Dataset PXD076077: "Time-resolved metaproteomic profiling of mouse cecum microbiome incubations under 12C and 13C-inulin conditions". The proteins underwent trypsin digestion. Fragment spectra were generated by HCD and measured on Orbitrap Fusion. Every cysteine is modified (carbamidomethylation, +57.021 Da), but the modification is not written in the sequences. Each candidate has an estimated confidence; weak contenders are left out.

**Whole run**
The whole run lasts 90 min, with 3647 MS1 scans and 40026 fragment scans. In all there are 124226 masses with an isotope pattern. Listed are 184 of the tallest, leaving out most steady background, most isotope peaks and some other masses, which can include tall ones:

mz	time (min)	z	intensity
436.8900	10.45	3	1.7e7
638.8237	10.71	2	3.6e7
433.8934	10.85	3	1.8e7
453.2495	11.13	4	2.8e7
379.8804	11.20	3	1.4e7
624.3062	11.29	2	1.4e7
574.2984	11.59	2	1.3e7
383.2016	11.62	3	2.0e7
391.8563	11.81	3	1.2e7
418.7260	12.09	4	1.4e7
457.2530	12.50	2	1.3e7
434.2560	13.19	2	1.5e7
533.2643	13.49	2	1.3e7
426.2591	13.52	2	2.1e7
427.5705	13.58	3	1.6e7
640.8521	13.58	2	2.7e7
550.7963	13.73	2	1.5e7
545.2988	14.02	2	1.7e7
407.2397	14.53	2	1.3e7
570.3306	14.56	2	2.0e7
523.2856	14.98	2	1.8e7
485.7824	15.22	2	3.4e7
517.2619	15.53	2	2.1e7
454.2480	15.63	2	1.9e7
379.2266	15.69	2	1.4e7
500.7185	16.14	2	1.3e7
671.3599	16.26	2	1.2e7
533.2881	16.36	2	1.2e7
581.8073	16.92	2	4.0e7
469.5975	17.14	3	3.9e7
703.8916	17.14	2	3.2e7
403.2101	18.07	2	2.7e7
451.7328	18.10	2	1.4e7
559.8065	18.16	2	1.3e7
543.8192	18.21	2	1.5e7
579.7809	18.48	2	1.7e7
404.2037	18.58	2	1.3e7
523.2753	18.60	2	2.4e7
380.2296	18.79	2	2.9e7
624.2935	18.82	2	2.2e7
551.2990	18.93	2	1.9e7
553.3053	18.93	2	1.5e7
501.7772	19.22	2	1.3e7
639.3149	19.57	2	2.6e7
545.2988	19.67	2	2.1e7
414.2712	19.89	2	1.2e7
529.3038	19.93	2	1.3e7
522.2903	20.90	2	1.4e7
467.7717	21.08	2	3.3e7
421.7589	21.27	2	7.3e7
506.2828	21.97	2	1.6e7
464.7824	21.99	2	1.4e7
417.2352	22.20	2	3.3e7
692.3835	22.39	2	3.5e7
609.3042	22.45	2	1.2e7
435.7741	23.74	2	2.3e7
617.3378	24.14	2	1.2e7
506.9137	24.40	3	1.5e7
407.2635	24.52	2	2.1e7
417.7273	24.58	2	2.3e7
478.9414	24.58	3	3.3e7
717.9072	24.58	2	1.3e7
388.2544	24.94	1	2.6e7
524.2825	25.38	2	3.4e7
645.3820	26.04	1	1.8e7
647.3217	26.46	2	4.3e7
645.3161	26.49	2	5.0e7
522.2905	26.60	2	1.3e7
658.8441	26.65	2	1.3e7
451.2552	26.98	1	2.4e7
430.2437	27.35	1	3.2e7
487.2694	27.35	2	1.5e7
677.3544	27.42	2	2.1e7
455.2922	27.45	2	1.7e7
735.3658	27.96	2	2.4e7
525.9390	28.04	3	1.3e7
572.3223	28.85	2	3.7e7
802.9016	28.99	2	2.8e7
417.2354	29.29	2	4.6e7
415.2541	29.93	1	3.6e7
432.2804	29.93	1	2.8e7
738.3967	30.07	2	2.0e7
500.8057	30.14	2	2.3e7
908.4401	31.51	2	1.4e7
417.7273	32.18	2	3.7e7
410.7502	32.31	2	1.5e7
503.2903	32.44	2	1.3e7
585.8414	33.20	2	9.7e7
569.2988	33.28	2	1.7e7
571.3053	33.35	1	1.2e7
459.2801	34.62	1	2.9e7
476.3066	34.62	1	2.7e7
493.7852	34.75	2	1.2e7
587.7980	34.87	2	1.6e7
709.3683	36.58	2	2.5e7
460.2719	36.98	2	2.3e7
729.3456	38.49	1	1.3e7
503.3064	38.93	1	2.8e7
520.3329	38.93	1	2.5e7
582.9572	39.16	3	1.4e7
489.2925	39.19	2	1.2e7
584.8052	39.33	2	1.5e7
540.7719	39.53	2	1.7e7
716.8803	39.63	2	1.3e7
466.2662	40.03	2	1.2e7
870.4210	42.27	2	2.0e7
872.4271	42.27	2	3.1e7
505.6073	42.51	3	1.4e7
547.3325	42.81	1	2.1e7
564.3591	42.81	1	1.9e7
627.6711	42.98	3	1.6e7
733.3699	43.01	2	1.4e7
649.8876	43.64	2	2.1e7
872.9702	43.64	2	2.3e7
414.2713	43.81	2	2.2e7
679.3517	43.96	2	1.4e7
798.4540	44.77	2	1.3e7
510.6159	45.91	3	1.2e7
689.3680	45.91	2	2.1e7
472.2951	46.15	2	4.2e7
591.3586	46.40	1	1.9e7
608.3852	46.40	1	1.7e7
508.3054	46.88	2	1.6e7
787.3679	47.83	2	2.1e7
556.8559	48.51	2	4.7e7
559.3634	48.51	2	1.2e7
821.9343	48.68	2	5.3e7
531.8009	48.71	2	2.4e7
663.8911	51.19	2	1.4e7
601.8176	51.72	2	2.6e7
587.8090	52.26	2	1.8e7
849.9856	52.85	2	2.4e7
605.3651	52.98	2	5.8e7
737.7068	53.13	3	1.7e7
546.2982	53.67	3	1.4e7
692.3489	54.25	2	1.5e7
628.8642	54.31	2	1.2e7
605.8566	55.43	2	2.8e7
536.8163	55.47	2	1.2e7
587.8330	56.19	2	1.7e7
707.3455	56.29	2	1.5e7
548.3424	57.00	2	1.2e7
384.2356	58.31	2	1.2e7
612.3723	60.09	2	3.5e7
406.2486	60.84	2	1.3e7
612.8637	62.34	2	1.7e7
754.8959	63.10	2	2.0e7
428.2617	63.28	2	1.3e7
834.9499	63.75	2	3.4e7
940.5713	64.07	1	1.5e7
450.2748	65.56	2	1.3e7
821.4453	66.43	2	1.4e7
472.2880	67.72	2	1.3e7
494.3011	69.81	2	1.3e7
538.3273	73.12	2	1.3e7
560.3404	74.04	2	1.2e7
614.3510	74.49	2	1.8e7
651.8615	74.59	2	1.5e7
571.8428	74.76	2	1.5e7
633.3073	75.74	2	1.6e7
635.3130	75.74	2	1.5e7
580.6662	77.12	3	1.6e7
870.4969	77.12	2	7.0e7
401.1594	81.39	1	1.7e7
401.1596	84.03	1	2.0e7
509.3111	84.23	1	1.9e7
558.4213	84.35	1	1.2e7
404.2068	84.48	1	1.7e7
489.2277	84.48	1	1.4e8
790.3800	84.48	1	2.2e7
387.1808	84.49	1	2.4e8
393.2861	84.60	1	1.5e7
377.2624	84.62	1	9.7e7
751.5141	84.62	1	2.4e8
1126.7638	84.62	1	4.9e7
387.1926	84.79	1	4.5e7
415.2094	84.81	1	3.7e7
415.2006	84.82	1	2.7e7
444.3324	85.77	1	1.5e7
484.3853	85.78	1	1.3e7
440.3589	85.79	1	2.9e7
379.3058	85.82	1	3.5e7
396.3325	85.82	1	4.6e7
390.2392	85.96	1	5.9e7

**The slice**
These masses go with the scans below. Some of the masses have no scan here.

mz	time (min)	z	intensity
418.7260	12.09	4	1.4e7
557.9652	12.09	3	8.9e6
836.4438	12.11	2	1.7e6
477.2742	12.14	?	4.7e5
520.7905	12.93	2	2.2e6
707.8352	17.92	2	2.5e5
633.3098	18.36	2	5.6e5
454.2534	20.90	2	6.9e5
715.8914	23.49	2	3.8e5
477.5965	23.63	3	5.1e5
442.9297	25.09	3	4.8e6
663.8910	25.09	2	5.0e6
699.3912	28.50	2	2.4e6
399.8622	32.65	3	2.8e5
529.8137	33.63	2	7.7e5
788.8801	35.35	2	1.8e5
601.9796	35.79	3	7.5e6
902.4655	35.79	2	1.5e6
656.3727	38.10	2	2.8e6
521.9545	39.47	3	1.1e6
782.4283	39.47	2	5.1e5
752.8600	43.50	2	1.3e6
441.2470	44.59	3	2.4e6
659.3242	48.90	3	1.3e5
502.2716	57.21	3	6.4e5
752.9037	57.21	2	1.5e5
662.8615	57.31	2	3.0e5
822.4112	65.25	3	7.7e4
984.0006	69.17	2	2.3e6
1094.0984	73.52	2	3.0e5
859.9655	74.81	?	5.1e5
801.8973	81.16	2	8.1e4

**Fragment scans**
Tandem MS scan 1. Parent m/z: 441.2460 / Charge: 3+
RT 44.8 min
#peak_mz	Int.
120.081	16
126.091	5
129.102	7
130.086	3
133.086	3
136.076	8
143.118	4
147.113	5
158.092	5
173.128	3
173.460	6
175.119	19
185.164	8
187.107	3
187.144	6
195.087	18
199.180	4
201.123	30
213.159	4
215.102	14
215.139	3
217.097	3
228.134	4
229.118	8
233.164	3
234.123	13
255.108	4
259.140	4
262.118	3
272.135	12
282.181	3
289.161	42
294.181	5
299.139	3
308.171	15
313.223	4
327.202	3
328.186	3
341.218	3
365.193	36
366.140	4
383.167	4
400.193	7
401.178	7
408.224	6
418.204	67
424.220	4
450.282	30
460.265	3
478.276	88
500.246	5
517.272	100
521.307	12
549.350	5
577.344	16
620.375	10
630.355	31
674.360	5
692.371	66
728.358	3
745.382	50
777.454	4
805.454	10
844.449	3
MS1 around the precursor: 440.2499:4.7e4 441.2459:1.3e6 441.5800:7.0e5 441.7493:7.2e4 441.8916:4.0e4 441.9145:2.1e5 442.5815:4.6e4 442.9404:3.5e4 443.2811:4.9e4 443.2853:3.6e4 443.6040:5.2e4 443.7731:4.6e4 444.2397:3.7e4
Ranking: {"HGIGIVDIVENR": "99%"}
Ion assignments: 175.119 -> y(1); 289.161 -> y(2); 418.204 -> y(3); 517.272 -> y(4); 259.140 -> y(4)²⁺; 630.355 -> y(5); 745.382 -> y(6); 844.449 -> y(7); 195.087 -> b(2); 308.171 -> b(3); 365.193 -> b(4); 478.276 -> b(5); 577.344 -> b(6); 692.371 -> b(7); 805.454 -> b(8); 158.092 -> y(1)-NH3; 272.135 -> y(2)-NH3; 400.193 -> y(3)-H2O; 401.178 -> y(3)-NH3; 500.246 -> y(4)-NH3; 728.358 -> y(6)-NH3; 460.265 -> b(5)-H2O; 674.360 -> b(7)-H2O; 450.282 -> a(5); 549.350 -> a(6); 185.164 -> internal IV-CO; 187.107 -> internal VD-CO; 201.123 -> internal DI-CO; 213.159 -> internal IV; 215.102 -> internal VD; 228.134 -> internal GIG; 229.118 -> internal DI; 328.186 -> internal IVD; 341.218 -> internal GIGI

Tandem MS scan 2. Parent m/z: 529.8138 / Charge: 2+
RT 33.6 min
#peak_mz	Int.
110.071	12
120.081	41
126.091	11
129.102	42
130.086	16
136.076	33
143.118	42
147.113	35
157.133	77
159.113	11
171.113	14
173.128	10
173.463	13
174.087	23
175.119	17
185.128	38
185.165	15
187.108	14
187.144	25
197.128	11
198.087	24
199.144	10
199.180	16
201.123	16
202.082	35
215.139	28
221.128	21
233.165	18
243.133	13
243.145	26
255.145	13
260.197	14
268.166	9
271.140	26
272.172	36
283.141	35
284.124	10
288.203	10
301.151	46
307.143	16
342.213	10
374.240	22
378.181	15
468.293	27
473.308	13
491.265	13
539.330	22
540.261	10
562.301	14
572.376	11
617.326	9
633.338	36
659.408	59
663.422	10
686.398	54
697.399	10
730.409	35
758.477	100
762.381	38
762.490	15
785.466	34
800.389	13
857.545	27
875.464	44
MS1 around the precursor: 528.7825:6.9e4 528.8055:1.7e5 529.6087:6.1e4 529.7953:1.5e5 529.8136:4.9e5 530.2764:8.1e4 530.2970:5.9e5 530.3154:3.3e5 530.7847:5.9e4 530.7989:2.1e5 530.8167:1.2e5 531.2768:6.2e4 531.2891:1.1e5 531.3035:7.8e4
Ranking: {"NSVVSVVNLK": "99%"}
Ion assignments: 147.113 -> y(1); 260.197 -> y(2); 374.240 -> y(3); 473.308 -> y(4); 572.376 -> y(5); 659.408 -> y(6); 758.477 -> y(7); 857.545 -> y(8); 202.082 -> b(2); 301.151 -> b(3); 129.102 -> y(1)-H2O; 130.086 -> y(1)-NH3; 283.141 -> b(3)-H2O; 284.124 -> b(3)-NH3; 174.087 -> a(2)

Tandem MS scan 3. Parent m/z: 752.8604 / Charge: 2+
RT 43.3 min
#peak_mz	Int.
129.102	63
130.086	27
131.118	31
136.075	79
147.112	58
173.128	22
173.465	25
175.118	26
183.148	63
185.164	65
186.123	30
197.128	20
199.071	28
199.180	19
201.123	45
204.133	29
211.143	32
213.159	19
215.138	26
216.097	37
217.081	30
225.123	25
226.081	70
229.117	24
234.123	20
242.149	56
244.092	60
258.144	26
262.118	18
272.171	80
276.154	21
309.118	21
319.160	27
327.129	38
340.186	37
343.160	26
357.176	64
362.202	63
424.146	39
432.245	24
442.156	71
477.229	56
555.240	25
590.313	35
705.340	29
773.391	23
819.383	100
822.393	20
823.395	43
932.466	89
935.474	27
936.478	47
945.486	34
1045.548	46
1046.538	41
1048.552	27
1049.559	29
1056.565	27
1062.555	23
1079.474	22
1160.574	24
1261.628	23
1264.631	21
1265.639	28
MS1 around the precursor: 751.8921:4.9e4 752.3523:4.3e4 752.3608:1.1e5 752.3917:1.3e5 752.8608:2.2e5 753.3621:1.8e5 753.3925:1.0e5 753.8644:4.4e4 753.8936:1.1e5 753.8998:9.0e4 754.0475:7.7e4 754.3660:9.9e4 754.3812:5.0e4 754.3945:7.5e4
Ranking: {"ENTDLLNDIDSQK": "99%"}
Ion assignments: 147.112 -> y(1); 362.202 -> y(3); 477.229 -> y(4); 590.313 -> y(5); 705.340 -> y(6); 819.383 -> y(7); 932.466 -> y(8); 1045.548 -> y(9); 1160.574 -> y(10); 1261.628 -> y(11); 244.092 -> b(2); 129.102 -> y(1)-H2O; 130.086 -> y(1)-NH3; 258.144 -> y(2)-NH3; 226.081 -> b(2)-H2O; 327.129 -> b(3)-H2O; 442.156 -> b(4)-H2O; 555.240 -> b(5)-H2O; 216.097 -> a(2); 343.160 -> internal LND

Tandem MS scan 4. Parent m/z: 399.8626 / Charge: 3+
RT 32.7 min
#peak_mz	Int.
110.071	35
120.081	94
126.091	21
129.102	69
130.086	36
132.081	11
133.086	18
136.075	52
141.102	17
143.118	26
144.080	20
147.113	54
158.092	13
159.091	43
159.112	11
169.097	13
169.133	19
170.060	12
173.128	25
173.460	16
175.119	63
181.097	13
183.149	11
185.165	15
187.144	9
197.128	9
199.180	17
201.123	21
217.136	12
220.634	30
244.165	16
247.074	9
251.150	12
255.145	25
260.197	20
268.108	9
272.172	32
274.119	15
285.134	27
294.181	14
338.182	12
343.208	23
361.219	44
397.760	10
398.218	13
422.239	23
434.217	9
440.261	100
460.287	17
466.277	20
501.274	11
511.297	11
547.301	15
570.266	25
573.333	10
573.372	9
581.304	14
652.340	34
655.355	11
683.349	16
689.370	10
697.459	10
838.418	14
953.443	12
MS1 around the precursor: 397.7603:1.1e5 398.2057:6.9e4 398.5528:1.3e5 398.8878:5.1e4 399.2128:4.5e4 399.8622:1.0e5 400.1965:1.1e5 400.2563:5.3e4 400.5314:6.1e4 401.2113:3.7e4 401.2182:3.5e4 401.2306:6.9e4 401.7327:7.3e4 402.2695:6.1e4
Ranking: {"IMDWADKYR": "85%", "VMEWADKYR": "15%"}
Ion assignments, assuming the first: 175.119 -> y(1); 338.182 -> y(2); 466.277 -> y(3); 581.304 -> y(4); 652.340 -> y(5); 838.418 -> y(6); 953.443 -> y(7); 158.092 -> y(1)-NH3; 217.136 -> a(2); 136.075 -> Imm-Y; 159.091 -> Imm-W

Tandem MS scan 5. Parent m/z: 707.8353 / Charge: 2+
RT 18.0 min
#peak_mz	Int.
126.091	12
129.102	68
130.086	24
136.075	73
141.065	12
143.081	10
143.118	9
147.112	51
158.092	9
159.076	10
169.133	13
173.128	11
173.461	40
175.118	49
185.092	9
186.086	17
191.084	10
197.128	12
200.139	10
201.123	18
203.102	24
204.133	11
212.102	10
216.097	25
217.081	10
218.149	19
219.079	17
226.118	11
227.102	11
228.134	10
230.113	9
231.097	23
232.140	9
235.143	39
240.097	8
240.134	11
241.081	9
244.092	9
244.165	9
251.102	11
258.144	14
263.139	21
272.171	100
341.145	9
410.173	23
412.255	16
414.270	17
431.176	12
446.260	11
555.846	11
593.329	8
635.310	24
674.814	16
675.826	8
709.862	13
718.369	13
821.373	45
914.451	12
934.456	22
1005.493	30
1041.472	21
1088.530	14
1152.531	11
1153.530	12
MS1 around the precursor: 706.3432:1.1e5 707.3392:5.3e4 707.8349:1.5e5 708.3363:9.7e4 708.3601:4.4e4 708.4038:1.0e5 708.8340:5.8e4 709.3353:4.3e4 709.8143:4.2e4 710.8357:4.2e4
Ranking: {"YVM(ox)ALDAGTTSNR": "99%"}
Ion assignments: 175.118 -> y(1); 635.310 -> y(6); 821.373 -> y(8); 934.456 -> y(9); 1005.493 -> y(10); 1152.531 -> y(11); 263.139 -> b(2); 410.173 -> b(3); 158.092 -> y(1)-NH3; 1088.530 -> y(11)-CH4SO; 235.143 -> a(2); 212.102 -> internal AGT-H2O; 230.113 -> internal AGT; 244.092 -> internal DAG; 136.075 -> Imm-Y; 1153.530 -> y(11) M+1

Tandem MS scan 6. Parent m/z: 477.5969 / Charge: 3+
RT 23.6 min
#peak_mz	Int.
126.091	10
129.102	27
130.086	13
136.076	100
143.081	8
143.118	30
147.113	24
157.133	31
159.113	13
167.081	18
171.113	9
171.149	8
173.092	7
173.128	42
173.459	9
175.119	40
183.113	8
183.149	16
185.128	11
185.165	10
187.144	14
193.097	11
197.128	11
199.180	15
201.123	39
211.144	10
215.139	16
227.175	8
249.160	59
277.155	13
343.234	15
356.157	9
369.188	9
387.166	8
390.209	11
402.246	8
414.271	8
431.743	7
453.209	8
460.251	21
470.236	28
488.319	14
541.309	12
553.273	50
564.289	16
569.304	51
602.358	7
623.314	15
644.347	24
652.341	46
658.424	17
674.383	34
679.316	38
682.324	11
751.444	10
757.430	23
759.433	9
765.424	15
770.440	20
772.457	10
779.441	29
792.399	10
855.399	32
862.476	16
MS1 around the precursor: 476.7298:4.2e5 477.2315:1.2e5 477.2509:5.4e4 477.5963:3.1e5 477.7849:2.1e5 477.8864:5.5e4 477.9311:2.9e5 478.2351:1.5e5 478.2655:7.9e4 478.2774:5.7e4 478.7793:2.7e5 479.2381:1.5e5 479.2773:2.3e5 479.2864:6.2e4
Ranking: {"RPDTVPLVYQSR": "99%"}
Ion assignments: 175.119 -> y(1); 390.209 -> y(3); 553.273 -> y(4); 652.341 -> y(5); 765.424 -> y(6); 862.476 -> y(7); 431.743 -> y(7)²⁺; 369.188 -> b(3); 470.236 -> b(4); 569.304 -> b(5); 779.441 -> b(7); 453.209 -> b(4)-NH3; 541.309 -> a(5); 751.444 -> a(7); 136.076 -> Imm-Y

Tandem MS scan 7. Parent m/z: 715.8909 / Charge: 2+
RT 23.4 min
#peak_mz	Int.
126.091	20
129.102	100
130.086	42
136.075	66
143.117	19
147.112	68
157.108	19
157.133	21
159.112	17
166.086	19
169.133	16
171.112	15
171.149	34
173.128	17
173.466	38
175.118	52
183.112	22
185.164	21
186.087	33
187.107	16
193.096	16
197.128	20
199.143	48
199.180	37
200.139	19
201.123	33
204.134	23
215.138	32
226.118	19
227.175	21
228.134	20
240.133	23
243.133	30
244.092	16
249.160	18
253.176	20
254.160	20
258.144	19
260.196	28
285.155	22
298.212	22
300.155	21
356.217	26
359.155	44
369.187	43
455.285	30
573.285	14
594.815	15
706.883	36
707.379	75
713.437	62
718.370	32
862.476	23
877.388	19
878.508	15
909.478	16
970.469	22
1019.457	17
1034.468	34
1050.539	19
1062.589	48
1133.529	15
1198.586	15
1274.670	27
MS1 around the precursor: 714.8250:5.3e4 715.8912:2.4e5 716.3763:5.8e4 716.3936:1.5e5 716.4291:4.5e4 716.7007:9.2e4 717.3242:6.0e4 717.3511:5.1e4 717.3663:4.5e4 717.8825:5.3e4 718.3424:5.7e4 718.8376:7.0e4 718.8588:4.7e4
The same neutral mass as scan 6, at another charge and at about the same time. Shared peaks include that scan's b(3), y(1) and y(7).
Ranking: {"RPDTVPLVYQSR": "99%"}
Ion assignments: 175.118 -> y(1); 862.476 -> y(7); 1062.589 -> y(9); 1274.670 -> y(11); 254.160 -> b(2); 369.187 -> b(3); 878.508 -> b(8); 157.108 -> y(1)-H2O; 706.883 -> precursor-H2O²⁺; 707.379 -> precursor-NH3²⁺; 136.075 -> Imm-Y

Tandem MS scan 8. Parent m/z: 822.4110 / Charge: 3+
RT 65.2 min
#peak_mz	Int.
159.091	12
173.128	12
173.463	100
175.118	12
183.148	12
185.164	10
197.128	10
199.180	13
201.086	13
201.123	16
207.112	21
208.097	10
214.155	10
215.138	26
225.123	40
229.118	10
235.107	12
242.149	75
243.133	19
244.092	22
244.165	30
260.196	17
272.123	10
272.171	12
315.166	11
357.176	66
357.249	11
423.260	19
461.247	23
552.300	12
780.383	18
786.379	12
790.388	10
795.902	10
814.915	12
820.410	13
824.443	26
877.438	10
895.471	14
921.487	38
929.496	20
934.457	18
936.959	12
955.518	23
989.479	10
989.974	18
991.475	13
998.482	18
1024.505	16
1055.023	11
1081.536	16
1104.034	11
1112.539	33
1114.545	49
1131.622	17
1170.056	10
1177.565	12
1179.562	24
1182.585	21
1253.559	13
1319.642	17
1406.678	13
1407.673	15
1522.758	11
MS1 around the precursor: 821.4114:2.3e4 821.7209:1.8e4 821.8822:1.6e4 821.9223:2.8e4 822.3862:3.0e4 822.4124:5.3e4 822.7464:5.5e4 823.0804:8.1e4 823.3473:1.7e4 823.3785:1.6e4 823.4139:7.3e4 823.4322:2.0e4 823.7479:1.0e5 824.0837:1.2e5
Ranking: {"IQDIQNYALSHTADETLEYIK": "99%"}
Ion assignments: 260.196 -> y(2); 423.260 -> y(3); 552.300 -> y(4); 895.471 -> y(7); 1081.536 -> y(9); 1182.585 -> y(10); 1319.642 -> y(11); 1406.678 -> y(12); 795.902 -> y(14)²⁺; 877.438 -> y(15)²⁺; 934.457 -> y(16)²⁺; 998.482 -> y(17)²⁺; 1055.023 -> y(18)²⁺; 1112.539 -> y(19)²⁺; 242.149 -> b(2); 357.176 -> b(3); 989.479 -> y(17)-H2O²⁺; 989.974 -> y(17)-NH3²⁺; 1104.034 -> y(19)-NH3²⁺; 225.123 -> b(2)-NH3; 214.155 -> a(2); 1407.673 -> y(12) M+1

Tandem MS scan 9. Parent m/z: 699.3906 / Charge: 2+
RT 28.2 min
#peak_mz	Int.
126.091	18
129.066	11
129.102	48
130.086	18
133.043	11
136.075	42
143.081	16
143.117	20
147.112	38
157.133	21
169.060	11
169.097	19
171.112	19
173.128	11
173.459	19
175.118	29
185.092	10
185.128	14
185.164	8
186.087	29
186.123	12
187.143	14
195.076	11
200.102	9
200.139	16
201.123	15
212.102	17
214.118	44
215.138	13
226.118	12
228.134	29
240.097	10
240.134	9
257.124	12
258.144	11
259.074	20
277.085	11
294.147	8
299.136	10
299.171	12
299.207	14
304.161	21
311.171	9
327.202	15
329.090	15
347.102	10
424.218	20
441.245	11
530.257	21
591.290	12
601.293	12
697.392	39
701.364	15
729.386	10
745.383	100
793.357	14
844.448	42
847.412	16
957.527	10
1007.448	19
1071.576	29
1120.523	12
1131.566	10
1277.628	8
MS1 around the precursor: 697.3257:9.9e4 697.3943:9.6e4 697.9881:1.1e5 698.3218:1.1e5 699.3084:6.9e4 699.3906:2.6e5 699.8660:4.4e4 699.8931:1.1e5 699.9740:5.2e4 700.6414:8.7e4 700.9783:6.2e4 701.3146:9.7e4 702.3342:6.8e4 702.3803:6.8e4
Ranking: {"AAALNIVPNSTGAAK": "99%"}
Ion assignments: 147.112 -> y(1); 745.383 -> y(8); 844.448 -> y(9); 957.527 -> y(10); 1071.576 -> y(11); 143.081 -> b(2); 214.118 -> b(3); 327.202 -> b(4); 441.245 -> b(5); 129.102 -> y(1)-H2O; 130.086 -> y(1)-NH3; 200.139 -> y(2)-H2O; 201.123 -> y(2)-NH3; 424.218 -> b(5)-NH3; 186.123 -> a(3); 299.207 -> a(4); 200.102 -> internal GAA; 299.136 -> internal PNS; 299.171 -> internal ALN; 311.171 -> internal VPN

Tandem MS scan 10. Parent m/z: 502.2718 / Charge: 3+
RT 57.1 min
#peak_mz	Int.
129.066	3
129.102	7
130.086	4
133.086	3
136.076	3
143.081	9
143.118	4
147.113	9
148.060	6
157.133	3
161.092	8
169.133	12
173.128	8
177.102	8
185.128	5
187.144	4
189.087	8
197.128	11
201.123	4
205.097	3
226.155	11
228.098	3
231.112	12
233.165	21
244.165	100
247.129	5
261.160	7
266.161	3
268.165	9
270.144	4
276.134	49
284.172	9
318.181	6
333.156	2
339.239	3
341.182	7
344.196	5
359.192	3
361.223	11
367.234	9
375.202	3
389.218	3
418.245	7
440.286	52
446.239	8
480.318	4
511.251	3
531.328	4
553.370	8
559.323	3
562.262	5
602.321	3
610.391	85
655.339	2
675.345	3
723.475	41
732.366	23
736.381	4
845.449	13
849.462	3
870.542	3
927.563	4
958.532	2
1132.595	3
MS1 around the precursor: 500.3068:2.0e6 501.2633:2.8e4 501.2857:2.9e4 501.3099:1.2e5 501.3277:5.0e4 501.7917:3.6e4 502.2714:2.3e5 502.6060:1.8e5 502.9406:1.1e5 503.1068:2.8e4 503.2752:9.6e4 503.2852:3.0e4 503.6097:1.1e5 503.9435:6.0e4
Ranking: {"STIASSIIGLYDHK": "90%"}
Ion assignments: 147.113 -> y(1); 284.172 -> y(2); 562.262 -> y(4); 675.345 -> y(5); 732.366 -> y(6); 845.449 -> y(7); 958.532 -> y(8); 1132.595 -> y(10); 602.321 -> y(11)²⁺; 189.087 -> b(2); 129.102 -> y(1)-H2O; 130.086 -> y(1)-NH3; 266.161 -> y(2)-H2O; 161.092 -> a(2); 136.076 -> Imm-Y

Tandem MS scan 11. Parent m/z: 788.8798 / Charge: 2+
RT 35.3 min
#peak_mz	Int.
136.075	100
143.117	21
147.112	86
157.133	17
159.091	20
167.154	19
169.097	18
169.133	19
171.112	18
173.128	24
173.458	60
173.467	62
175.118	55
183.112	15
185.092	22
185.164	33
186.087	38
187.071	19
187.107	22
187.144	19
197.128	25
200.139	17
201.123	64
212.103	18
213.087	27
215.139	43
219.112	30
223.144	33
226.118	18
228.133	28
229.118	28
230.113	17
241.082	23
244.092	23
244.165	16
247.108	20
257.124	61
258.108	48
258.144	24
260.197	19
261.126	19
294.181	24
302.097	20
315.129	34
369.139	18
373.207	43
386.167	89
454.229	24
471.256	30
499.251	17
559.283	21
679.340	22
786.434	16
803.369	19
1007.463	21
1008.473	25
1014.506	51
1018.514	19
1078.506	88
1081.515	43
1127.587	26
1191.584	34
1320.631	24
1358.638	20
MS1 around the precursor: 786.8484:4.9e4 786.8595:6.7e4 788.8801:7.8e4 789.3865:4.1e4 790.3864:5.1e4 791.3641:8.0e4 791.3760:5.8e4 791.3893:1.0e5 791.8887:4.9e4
Ranking: {"AGQEIAEM(ox)NLDEIK": "90%"}
Ion assignments: 147.112 -> y(1); 260.197 -> y(2); 1007.463 -> y(8); 1078.506 -> y(9); 1191.584 -> y(10); 1320.631 -> y(11); 257.124 -> b(3); 386.167 -> b(4); 499.251 -> b(5); 1014.506 -> y(9)-CH4SO; 1127.587 -> y(10)-CH4SO; 369.139 -> b(4)-NH3; 471.256 -> a(5); 315.129 -> internal GQE; 1008.473 -> y(8) M+1

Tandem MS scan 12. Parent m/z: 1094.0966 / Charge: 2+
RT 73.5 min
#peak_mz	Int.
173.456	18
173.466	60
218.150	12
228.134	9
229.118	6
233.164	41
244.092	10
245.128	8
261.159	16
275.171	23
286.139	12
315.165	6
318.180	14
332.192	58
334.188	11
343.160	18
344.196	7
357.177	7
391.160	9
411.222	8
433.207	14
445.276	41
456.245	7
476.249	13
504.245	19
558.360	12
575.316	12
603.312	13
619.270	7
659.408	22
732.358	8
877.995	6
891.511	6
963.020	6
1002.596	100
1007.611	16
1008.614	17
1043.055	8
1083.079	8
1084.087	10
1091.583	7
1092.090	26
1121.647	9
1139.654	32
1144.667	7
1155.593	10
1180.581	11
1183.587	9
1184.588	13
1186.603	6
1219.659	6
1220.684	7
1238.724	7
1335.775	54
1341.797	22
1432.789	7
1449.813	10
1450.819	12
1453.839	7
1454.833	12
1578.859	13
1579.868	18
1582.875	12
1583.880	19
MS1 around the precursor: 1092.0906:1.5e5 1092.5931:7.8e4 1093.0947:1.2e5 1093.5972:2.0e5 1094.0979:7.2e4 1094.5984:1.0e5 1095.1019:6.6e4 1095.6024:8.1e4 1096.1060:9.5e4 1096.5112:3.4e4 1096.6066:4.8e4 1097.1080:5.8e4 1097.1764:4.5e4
Ranking: {"FLGDAVDNPERPFVAILGGAK selected as M+1": "90%"}
Ion assignments: 218.150 -> y(2); 275.171 -> y(3); 332.192 -> y(4); 445.276 -> y(5); 558.360 -> y(6); 261.159 -> b(2); 318.180 -> b(3); 433.207 -> b(4); 504.245 -> b(5); 603.312 -> b(6); 315.165 -> y(4)-NH3; 1450.819 -> y(14)-H2O; 233.164 -> a(2); 476.249 -> a(5); 575.316 -> a(6); 228.134 -> internal LGG; 244.092 -> internal GDA; 286.139 -> internal LGD; 343.160 -> internal GDAV; 344.196 -> internal PFV; 357.177 -> internal LGDA

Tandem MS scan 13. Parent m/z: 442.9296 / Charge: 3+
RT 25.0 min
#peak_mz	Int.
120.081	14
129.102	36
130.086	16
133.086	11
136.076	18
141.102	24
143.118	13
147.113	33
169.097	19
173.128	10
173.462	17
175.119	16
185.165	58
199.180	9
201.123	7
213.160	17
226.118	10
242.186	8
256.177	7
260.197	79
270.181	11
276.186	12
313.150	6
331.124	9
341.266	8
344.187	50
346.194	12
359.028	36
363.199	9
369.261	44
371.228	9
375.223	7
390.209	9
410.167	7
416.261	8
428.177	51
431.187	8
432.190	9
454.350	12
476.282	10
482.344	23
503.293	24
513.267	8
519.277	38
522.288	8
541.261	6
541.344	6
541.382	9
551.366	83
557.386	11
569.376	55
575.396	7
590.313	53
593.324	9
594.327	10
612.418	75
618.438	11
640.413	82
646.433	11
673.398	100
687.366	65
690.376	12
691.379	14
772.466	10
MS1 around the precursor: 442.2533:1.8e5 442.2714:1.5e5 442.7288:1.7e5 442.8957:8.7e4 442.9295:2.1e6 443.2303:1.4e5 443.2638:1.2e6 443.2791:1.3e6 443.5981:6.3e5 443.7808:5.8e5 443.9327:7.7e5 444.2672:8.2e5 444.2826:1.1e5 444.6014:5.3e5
Ranking: {"RVLISAPAGSDLK": "99%"}
Ion assignments: 147.113 -> y(1); 260.197 -> y(2); 375.223 -> y(3); 519.277 -> y(5); 590.313 -> y(6); 687.366 -> y(7); 344.187 -> y(7)²⁺; 256.177 -> b(2); 369.261 -> b(3); 482.344 -> b(4); 569.376 -> b(5); 640.413 -> b(6); 129.102 -> y(1)-H2O; 130.086 -> y(1)-NH3; 242.186 -> y(2)-H2O; 120.081 -> b(2)-NH3²⁺; 551.366 -> b(5)-H2O; 276.186 -> b(5)-H2O²⁺; 341.266 -> a(3); 454.350 -> a(4); 541.382 -> a(5); 612.418 -> a(6); 141.102 -> internal AP-CO; 169.097 -> internal AP; 173.128 -> internal IS-CO; 185.165 -> internal VL-CO; 201.123 -> internal IS; 213.160 -> internal VL; 226.118 -> internal PAG; 313.150 -> internal PAGS; 331.124 -> internal AGSD; 428.177 -> internal PAGSD; 541.261 -> internal PAGSDL

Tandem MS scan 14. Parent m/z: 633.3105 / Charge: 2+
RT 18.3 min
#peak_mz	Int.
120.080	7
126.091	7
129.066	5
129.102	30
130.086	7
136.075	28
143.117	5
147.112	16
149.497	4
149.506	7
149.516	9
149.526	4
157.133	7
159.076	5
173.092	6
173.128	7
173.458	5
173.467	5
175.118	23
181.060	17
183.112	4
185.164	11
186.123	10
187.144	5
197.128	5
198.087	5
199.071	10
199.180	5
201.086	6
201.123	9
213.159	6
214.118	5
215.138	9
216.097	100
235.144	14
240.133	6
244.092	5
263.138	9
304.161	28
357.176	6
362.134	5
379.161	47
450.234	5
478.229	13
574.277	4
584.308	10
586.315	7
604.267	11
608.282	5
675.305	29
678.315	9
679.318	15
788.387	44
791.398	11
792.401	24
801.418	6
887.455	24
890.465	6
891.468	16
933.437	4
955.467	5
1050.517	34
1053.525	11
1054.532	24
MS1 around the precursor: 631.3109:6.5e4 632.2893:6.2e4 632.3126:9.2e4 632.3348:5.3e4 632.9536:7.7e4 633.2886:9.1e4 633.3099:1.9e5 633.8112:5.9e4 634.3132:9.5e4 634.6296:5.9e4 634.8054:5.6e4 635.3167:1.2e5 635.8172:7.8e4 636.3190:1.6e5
Ranking: {"SQYVIANADER": "99%"}
Ion assignments: 175.118 -> y(1); 304.161 -> y(2); 604.267 -> y(5); 675.305 -> y(6); 788.387 -> y(7); 887.455 -> y(8); 1050.517 -> y(9); 216.097 -> b(2); 379.161 -> b(3); 478.229 -> b(4); 198.087 -> b(2)-H2O; 199.071 -> b(2)-NH3; 362.134 -> b(3)-NH3; 450.234 -> a(4); 185.164 -> internal VI-CO; 213.159 -> internal VI; 235.144 -> internal YV-CO; 263.138 -> internal YV; 136.075 -> Imm-Y

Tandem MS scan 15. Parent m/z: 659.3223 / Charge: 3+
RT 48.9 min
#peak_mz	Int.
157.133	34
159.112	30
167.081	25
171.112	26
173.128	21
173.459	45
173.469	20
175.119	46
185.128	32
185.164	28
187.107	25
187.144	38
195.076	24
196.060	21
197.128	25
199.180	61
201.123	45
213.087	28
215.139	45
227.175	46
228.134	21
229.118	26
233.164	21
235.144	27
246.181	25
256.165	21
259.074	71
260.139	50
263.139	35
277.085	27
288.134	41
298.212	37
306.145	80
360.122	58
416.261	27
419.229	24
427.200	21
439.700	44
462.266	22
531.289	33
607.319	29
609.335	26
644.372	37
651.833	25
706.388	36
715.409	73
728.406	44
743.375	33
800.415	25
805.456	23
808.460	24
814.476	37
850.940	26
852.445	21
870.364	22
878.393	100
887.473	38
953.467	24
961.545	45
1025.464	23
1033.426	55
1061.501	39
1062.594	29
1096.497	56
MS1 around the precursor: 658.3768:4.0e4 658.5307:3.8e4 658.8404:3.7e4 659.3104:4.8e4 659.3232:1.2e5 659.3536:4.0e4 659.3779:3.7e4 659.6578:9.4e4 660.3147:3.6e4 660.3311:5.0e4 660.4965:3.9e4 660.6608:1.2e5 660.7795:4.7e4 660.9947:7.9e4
Ranking: {"EM(ox)TLNDGHTFVALDQIR": "99%"}
Ion assignments: 175.119 -> y(1); 416.261 -> y(3); 531.289 -> y(4); 644.372 -> y(5); 715.409 -> y(6); 814.476 -> y(7); 961.545 -> y(8); 1062.594 -> y(9); 743.375 -> y(13)²⁺; 277.085 -> b(2); 213.087 -> b(2)-CH4SO; 259.074 -> b(2)-H2O; 360.122 -> b(3)-H2O; 419.229 -> internal TFVA

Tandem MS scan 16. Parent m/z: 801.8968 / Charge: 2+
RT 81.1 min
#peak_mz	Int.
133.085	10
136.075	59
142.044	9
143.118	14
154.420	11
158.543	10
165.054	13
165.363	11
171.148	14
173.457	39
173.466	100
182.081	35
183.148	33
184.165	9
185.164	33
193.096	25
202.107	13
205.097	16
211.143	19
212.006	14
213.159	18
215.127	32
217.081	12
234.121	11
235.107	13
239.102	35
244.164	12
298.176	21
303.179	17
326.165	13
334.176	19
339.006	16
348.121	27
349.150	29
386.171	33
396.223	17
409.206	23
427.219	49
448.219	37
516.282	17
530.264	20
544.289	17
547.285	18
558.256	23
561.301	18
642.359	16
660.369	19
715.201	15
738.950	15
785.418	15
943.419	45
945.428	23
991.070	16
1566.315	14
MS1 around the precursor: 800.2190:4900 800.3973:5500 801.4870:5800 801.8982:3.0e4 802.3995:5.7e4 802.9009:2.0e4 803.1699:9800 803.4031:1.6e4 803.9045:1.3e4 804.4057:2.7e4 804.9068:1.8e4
Ranking: {"VINSFVPLSEMFGY": "90%"}
Ion assignments: 182.081 -> y(1); 239.102 -> y(2); 386.171 -> y(3); 943.419 -> y(8); 213.159 -> b(2); 561.301 -> b(5); 660.369 -> b(6); 396.223 -> b(4)-H2O; 642.359 -> b(6)-H2O; 185.164 -> a(2); 298.176 -> internal PLS; 334.176 -> internal SFV; 348.121 -> internal SEM; 349.150 -> internal NSF; 427.219 -> internal PLSE; 448.219 -> internal NSFV; 558.256 -> internal PLSEM; 136.075 -> Imm-Y

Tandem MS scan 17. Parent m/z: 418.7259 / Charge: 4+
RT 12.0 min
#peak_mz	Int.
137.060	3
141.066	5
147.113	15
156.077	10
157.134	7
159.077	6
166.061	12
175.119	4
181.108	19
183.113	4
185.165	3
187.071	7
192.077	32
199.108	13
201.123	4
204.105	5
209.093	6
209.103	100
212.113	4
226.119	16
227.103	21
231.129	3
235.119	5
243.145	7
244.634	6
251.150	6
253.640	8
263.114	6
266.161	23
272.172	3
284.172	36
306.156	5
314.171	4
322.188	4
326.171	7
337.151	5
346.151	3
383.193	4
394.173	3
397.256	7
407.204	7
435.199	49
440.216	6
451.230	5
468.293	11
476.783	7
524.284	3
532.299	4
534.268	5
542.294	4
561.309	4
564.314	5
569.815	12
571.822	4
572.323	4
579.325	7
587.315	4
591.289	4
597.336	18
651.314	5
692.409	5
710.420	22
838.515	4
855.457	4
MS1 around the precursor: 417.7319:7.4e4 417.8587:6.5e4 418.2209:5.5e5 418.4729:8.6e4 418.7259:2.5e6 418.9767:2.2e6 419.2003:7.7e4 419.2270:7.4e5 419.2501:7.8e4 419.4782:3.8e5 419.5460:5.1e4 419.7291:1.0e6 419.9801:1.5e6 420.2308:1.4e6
Ranking: {"AHPEVGENKLEAIHK": "99%"}
Ion assignments: 147.113 -> y(1); 284.172 -> y(2); 397.256 -> y(3); 468.293 -> y(4); 597.336 -> y(5); 710.420 -> y(6); 838.515 -> y(7); 476.783 -> y(8)²⁺; 569.815 -> y(10)²⁺; 209.103 -> b(2); 306.156 -> b(3); 435.199 -> b(4); 534.268 -> b(5); 591.289 -> b(6); 266.161 -> y(2)-H2O; 579.325 -> y(5)-H2O; 692.409 -> y(6)-H2O; 532.299 -> y(9)-H2O²⁺; 181.108 -> a(2); 407.204 -> a(4); 159.077 -> internal GE-CO; 187.071 -> internal GE; 199.108 -> internal PE-CO; 209.093 -> internal PE-H2O; 227.103 -> internal PE; 235.119 -> internal HP; 243.145 -> internal NK; 251.150 -> internal IH; 314.171 -> internal LEA; 322.188 -> internal AIH; 326.171 -> internal PEV; 383.193 -> internal PEVG; 451.230 -> internal EAIH

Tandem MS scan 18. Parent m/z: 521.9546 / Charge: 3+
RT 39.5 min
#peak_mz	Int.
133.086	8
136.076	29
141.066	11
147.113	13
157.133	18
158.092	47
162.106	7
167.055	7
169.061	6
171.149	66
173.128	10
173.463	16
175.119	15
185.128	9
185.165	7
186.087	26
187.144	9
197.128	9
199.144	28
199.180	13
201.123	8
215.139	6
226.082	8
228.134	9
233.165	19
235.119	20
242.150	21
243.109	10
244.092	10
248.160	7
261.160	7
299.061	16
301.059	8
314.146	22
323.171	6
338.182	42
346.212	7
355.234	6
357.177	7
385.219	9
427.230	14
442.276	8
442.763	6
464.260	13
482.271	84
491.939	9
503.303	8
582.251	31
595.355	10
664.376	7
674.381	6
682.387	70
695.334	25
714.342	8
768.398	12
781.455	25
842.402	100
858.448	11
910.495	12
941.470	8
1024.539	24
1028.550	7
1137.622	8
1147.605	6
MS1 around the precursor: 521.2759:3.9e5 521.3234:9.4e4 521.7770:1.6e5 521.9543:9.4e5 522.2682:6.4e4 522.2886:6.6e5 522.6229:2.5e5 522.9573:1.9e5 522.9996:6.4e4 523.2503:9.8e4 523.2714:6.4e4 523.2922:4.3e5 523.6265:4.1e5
Ranking: {"NAGAIINEVSLPHTK": "99%"}
Ion assignments: 147.113 -> y(1); 248.160 -> y(2); 385.219 -> y(3); 482.271 -> y(4); 595.355 -> y(5); 682.387 -> y(6); 781.455 -> y(7); 910.495 -> y(8); 1024.539 -> y(9); 1137.622 -> y(10); 186.087 -> b(2); 243.109 -> b(3); 314.146 -> b(4); 427.230 -> b(5); 464.260 -> y(4)-H2O; 664.376 -> y(6)-H2O; 169.061 -> b(2)-NH3; 226.082 -> b(3)-NH3; 158.092 -> a(2); 242.150 -> internal GAI; 355.234 -> internal GAII; 357.177 -> internal INE
Likely co-fragmented peptide: VVFIEDYR, 2+, precursor 520.77. Ions: 175.119 -> y(1); 199.144 -> b(2); 338.182 -> y(2); 346.212 -> b(3); 582.251 -> y(4); 695.334 -> y(5); 842.402 -> y(6); 941.470 -> y(7)

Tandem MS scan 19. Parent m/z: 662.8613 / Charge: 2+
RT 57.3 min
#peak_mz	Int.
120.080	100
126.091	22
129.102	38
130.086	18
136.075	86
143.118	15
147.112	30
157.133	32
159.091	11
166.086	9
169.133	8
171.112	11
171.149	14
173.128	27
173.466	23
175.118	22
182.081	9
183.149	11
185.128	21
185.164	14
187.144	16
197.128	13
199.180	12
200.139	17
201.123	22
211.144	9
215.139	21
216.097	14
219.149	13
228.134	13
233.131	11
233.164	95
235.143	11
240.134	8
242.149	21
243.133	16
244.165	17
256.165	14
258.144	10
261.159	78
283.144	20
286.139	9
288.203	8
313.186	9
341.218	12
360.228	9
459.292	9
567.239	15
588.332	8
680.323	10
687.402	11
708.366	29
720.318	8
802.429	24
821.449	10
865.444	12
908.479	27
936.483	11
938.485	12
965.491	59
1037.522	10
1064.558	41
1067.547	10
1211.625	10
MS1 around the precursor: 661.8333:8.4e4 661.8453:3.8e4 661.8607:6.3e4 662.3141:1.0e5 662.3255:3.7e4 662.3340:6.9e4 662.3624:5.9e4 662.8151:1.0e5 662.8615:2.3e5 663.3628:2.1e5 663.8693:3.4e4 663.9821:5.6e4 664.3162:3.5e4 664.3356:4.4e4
Ranking: {"IFVYDVENVVK": "99%"}
Ion assignments: 147.112 -> y(1); 459.292 -> y(4); 588.332 -> y(5); 687.402 -> y(6); 802.429 -> y(7); 965.491 -> y(8); 1064.558 -> y(9); 1211.625 -> y(10); 261.159 -> b(2); 360.228 -> b(3); 129.102 -> y(1)-H2O; 130.086 -> y(1)-NH3; 233.164 -> a(2); 313.186 -> internal NVV; 120.080 -> Imm-F; 136.075 -> Imm-Y

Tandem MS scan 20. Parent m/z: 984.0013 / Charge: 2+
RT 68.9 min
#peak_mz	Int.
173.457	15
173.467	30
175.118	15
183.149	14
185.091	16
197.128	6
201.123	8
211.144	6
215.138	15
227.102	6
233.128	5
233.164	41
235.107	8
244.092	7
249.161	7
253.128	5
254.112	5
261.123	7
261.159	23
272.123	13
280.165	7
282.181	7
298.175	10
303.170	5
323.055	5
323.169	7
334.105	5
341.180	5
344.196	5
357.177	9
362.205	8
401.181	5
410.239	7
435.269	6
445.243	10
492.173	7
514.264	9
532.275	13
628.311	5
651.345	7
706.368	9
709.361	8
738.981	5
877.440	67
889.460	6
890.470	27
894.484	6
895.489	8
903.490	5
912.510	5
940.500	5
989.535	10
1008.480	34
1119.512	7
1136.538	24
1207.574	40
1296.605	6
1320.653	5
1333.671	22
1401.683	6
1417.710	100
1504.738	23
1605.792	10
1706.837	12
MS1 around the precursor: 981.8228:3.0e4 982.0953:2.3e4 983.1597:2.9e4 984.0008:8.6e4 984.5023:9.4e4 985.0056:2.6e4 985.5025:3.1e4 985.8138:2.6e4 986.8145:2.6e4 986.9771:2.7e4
Ranking: not identified

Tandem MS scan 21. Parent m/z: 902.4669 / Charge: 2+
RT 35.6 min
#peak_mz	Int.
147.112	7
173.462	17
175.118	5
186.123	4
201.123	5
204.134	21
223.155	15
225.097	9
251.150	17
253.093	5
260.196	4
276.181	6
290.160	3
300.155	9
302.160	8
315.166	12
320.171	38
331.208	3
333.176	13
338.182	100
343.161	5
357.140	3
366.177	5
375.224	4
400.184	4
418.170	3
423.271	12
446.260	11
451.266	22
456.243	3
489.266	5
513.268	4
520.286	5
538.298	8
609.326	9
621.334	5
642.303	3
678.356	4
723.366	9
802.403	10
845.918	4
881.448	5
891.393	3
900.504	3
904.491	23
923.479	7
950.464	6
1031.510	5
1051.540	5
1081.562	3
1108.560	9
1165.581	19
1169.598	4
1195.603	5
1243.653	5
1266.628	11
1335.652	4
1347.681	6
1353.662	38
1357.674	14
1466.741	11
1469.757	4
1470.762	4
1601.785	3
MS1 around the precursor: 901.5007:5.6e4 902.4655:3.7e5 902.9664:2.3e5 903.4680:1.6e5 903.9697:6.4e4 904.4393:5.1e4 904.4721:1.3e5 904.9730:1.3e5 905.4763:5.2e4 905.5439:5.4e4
Ranking: {"ISHISTGGGASLNYLEGK": "99%"}
Ion assignments: 147.112 -> y(1); 204.134 -> y(2); 333.176 -> y(3); 446.260 -> y(4); 609.326 -> y(5); 723.366 -> y(6); 923.479 -> y(8); 1051.540 -> y(10); 1108.560 -> y(11); 1165.581 -> y(12); 1266.628 -> y(13); 1353.662 -> y(14); 1466.741 -> y(15); 802.403 -> y(16)²⁺; 845.918 -> y(17)²⁺; 201.123 -> b(2); 338.182 -> b(3); 451.266 -> b(4); 538.298 -> b(5); 881.448 -> b(10); 1081.562 -> b(12); 1195.603 -> b(13); 186.123 -> y(2)-H2O; 315.166 -> y(3)-H2O; 1335.652 -> y(14)-H2O; 320.171 -> b(3)-H2O; 520.286 -> b(5)-H2O; 621.334 -> b(6)-H2O; 678.356 -> b(7)-H2O; 950.464 -> b(11)-H2O; 423.271 -> a(4); 223.155 -> internal HI-CO; 225.097 -> internal SH; 251.150 -> internal HI; 300.155 -> internal LEG

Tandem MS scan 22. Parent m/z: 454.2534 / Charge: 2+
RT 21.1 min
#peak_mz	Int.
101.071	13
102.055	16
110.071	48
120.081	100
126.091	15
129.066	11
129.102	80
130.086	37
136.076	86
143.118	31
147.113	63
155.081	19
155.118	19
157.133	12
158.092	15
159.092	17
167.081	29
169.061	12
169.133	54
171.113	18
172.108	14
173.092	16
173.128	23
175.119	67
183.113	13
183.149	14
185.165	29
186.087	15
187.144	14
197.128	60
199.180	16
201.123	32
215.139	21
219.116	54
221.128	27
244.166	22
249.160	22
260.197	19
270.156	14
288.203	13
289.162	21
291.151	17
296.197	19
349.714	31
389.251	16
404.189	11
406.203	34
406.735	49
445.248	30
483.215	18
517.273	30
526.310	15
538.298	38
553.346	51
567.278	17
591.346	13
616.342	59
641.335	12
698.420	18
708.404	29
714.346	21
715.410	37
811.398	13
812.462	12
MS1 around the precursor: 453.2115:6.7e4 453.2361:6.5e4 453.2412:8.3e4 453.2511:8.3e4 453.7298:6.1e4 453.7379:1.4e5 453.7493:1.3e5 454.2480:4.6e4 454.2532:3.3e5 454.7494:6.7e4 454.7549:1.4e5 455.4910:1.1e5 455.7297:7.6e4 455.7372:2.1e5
Ranking: {"QAGLSYIR": "35%", "QAGISYIR": "35%"}
Ion assignments, assuming the first: 175.119 -> y(1); 288.203 -> y(2); 538.298 -> y(4); 708.404 -> y(6); 158.092 -> y(1)-NH3; 101.071 -> a(1); 172.108 -> a(2); 445.248 -> precursor-H2O²⁺; 136.076 -> Imm-Y

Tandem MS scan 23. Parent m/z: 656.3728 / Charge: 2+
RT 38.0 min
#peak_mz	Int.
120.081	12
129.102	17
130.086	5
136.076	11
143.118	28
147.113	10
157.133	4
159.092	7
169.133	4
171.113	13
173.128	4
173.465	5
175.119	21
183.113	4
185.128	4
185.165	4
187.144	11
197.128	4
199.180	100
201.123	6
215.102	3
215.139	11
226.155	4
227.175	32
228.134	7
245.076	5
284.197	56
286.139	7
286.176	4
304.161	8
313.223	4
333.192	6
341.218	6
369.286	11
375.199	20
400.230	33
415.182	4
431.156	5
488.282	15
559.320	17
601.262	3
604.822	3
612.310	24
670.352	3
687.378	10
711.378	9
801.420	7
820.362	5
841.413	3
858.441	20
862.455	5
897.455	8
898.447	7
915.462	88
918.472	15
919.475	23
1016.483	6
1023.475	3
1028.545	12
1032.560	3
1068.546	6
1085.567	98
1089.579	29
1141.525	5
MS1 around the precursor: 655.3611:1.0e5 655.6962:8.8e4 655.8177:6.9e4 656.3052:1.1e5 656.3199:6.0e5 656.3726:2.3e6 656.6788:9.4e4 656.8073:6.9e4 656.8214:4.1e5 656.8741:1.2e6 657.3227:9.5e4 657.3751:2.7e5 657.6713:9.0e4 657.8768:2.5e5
Ranking: {"LIGLGGNQALAER": "99%"}
Ion assignments: 175.119 -> y(1); 304.161 -> y(2); 375.199 -> y(3); 488.282 -> y(4); 559.320 -> y(5); 687.378 -> y(6); 801.420 -> y(7); 858.441 -> y(8); 915.462 -> y(9); 1028.545 -> y(10); 1085.567 -> y(11); 227.175 -> b(2); 284.197 -> b(3); 670.352 -> y(6)-NH3; 841.413 -> y(8)-NH3; 897.455 -> y(9)-H2O; 1068.546 -> y(11)-NH3; 199.180 -> a(2); 143.118 -> internal IG-CO; 157.133 -> internal AL-CO; 171.113 -> internal IG; 185.128 -> internal AL; 228.134 -> internal GLG; 341.218 -> internal IGLG

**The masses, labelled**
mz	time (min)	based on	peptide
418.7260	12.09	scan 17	AHPEVGENKLEAIHK
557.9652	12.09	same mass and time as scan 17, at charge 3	AHPEVGENKLEAIHK
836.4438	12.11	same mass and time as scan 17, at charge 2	AHPEVGENKLEAIHK
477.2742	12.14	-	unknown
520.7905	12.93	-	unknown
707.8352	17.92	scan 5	YVM(ox)ALDAGTTSNR
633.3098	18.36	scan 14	SQYVIANADER
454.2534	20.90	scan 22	QAGLSYIR (only a guess)
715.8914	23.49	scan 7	RPDTVPLVYQSR
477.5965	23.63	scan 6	RPDTVPLVYQSR
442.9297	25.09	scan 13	RVLISAPAGSDLK
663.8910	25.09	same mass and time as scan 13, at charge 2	RVLISAPAGSDLK
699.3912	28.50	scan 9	AAALNIVPNSTGAAK
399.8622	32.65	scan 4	IMDWADKYR
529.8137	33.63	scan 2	NSVVSVVNLK
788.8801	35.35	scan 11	AGQEIAEM(ox)NLDEIK
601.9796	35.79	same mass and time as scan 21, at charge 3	ISHISTGGGASLNYLEGK
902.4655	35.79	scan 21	ISHISTGGGASLNYLEGK
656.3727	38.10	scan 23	LIGLGGNQALAER
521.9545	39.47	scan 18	NAGAIINEVSLPHTK
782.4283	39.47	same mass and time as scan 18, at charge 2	NAGAIINEVSLPHTK
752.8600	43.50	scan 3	ENTDLLNDIDSQK
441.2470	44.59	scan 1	HGIGIVDIVENR
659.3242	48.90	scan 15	EM(ox)TLNDGHTFVALDQIR
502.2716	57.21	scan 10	STIASSIIGLYDHK
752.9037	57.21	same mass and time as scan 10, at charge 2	STIASSIIGLYDHK
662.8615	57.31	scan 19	IFVYDVENVVK
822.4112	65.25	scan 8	IQDIQNYALSHTADETLEYIK
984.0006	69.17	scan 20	unknown
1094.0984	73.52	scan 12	FLGDAVDNPERPFVAILGGAK selected as M+1
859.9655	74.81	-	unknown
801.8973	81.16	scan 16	VINSFVPLSEMFGY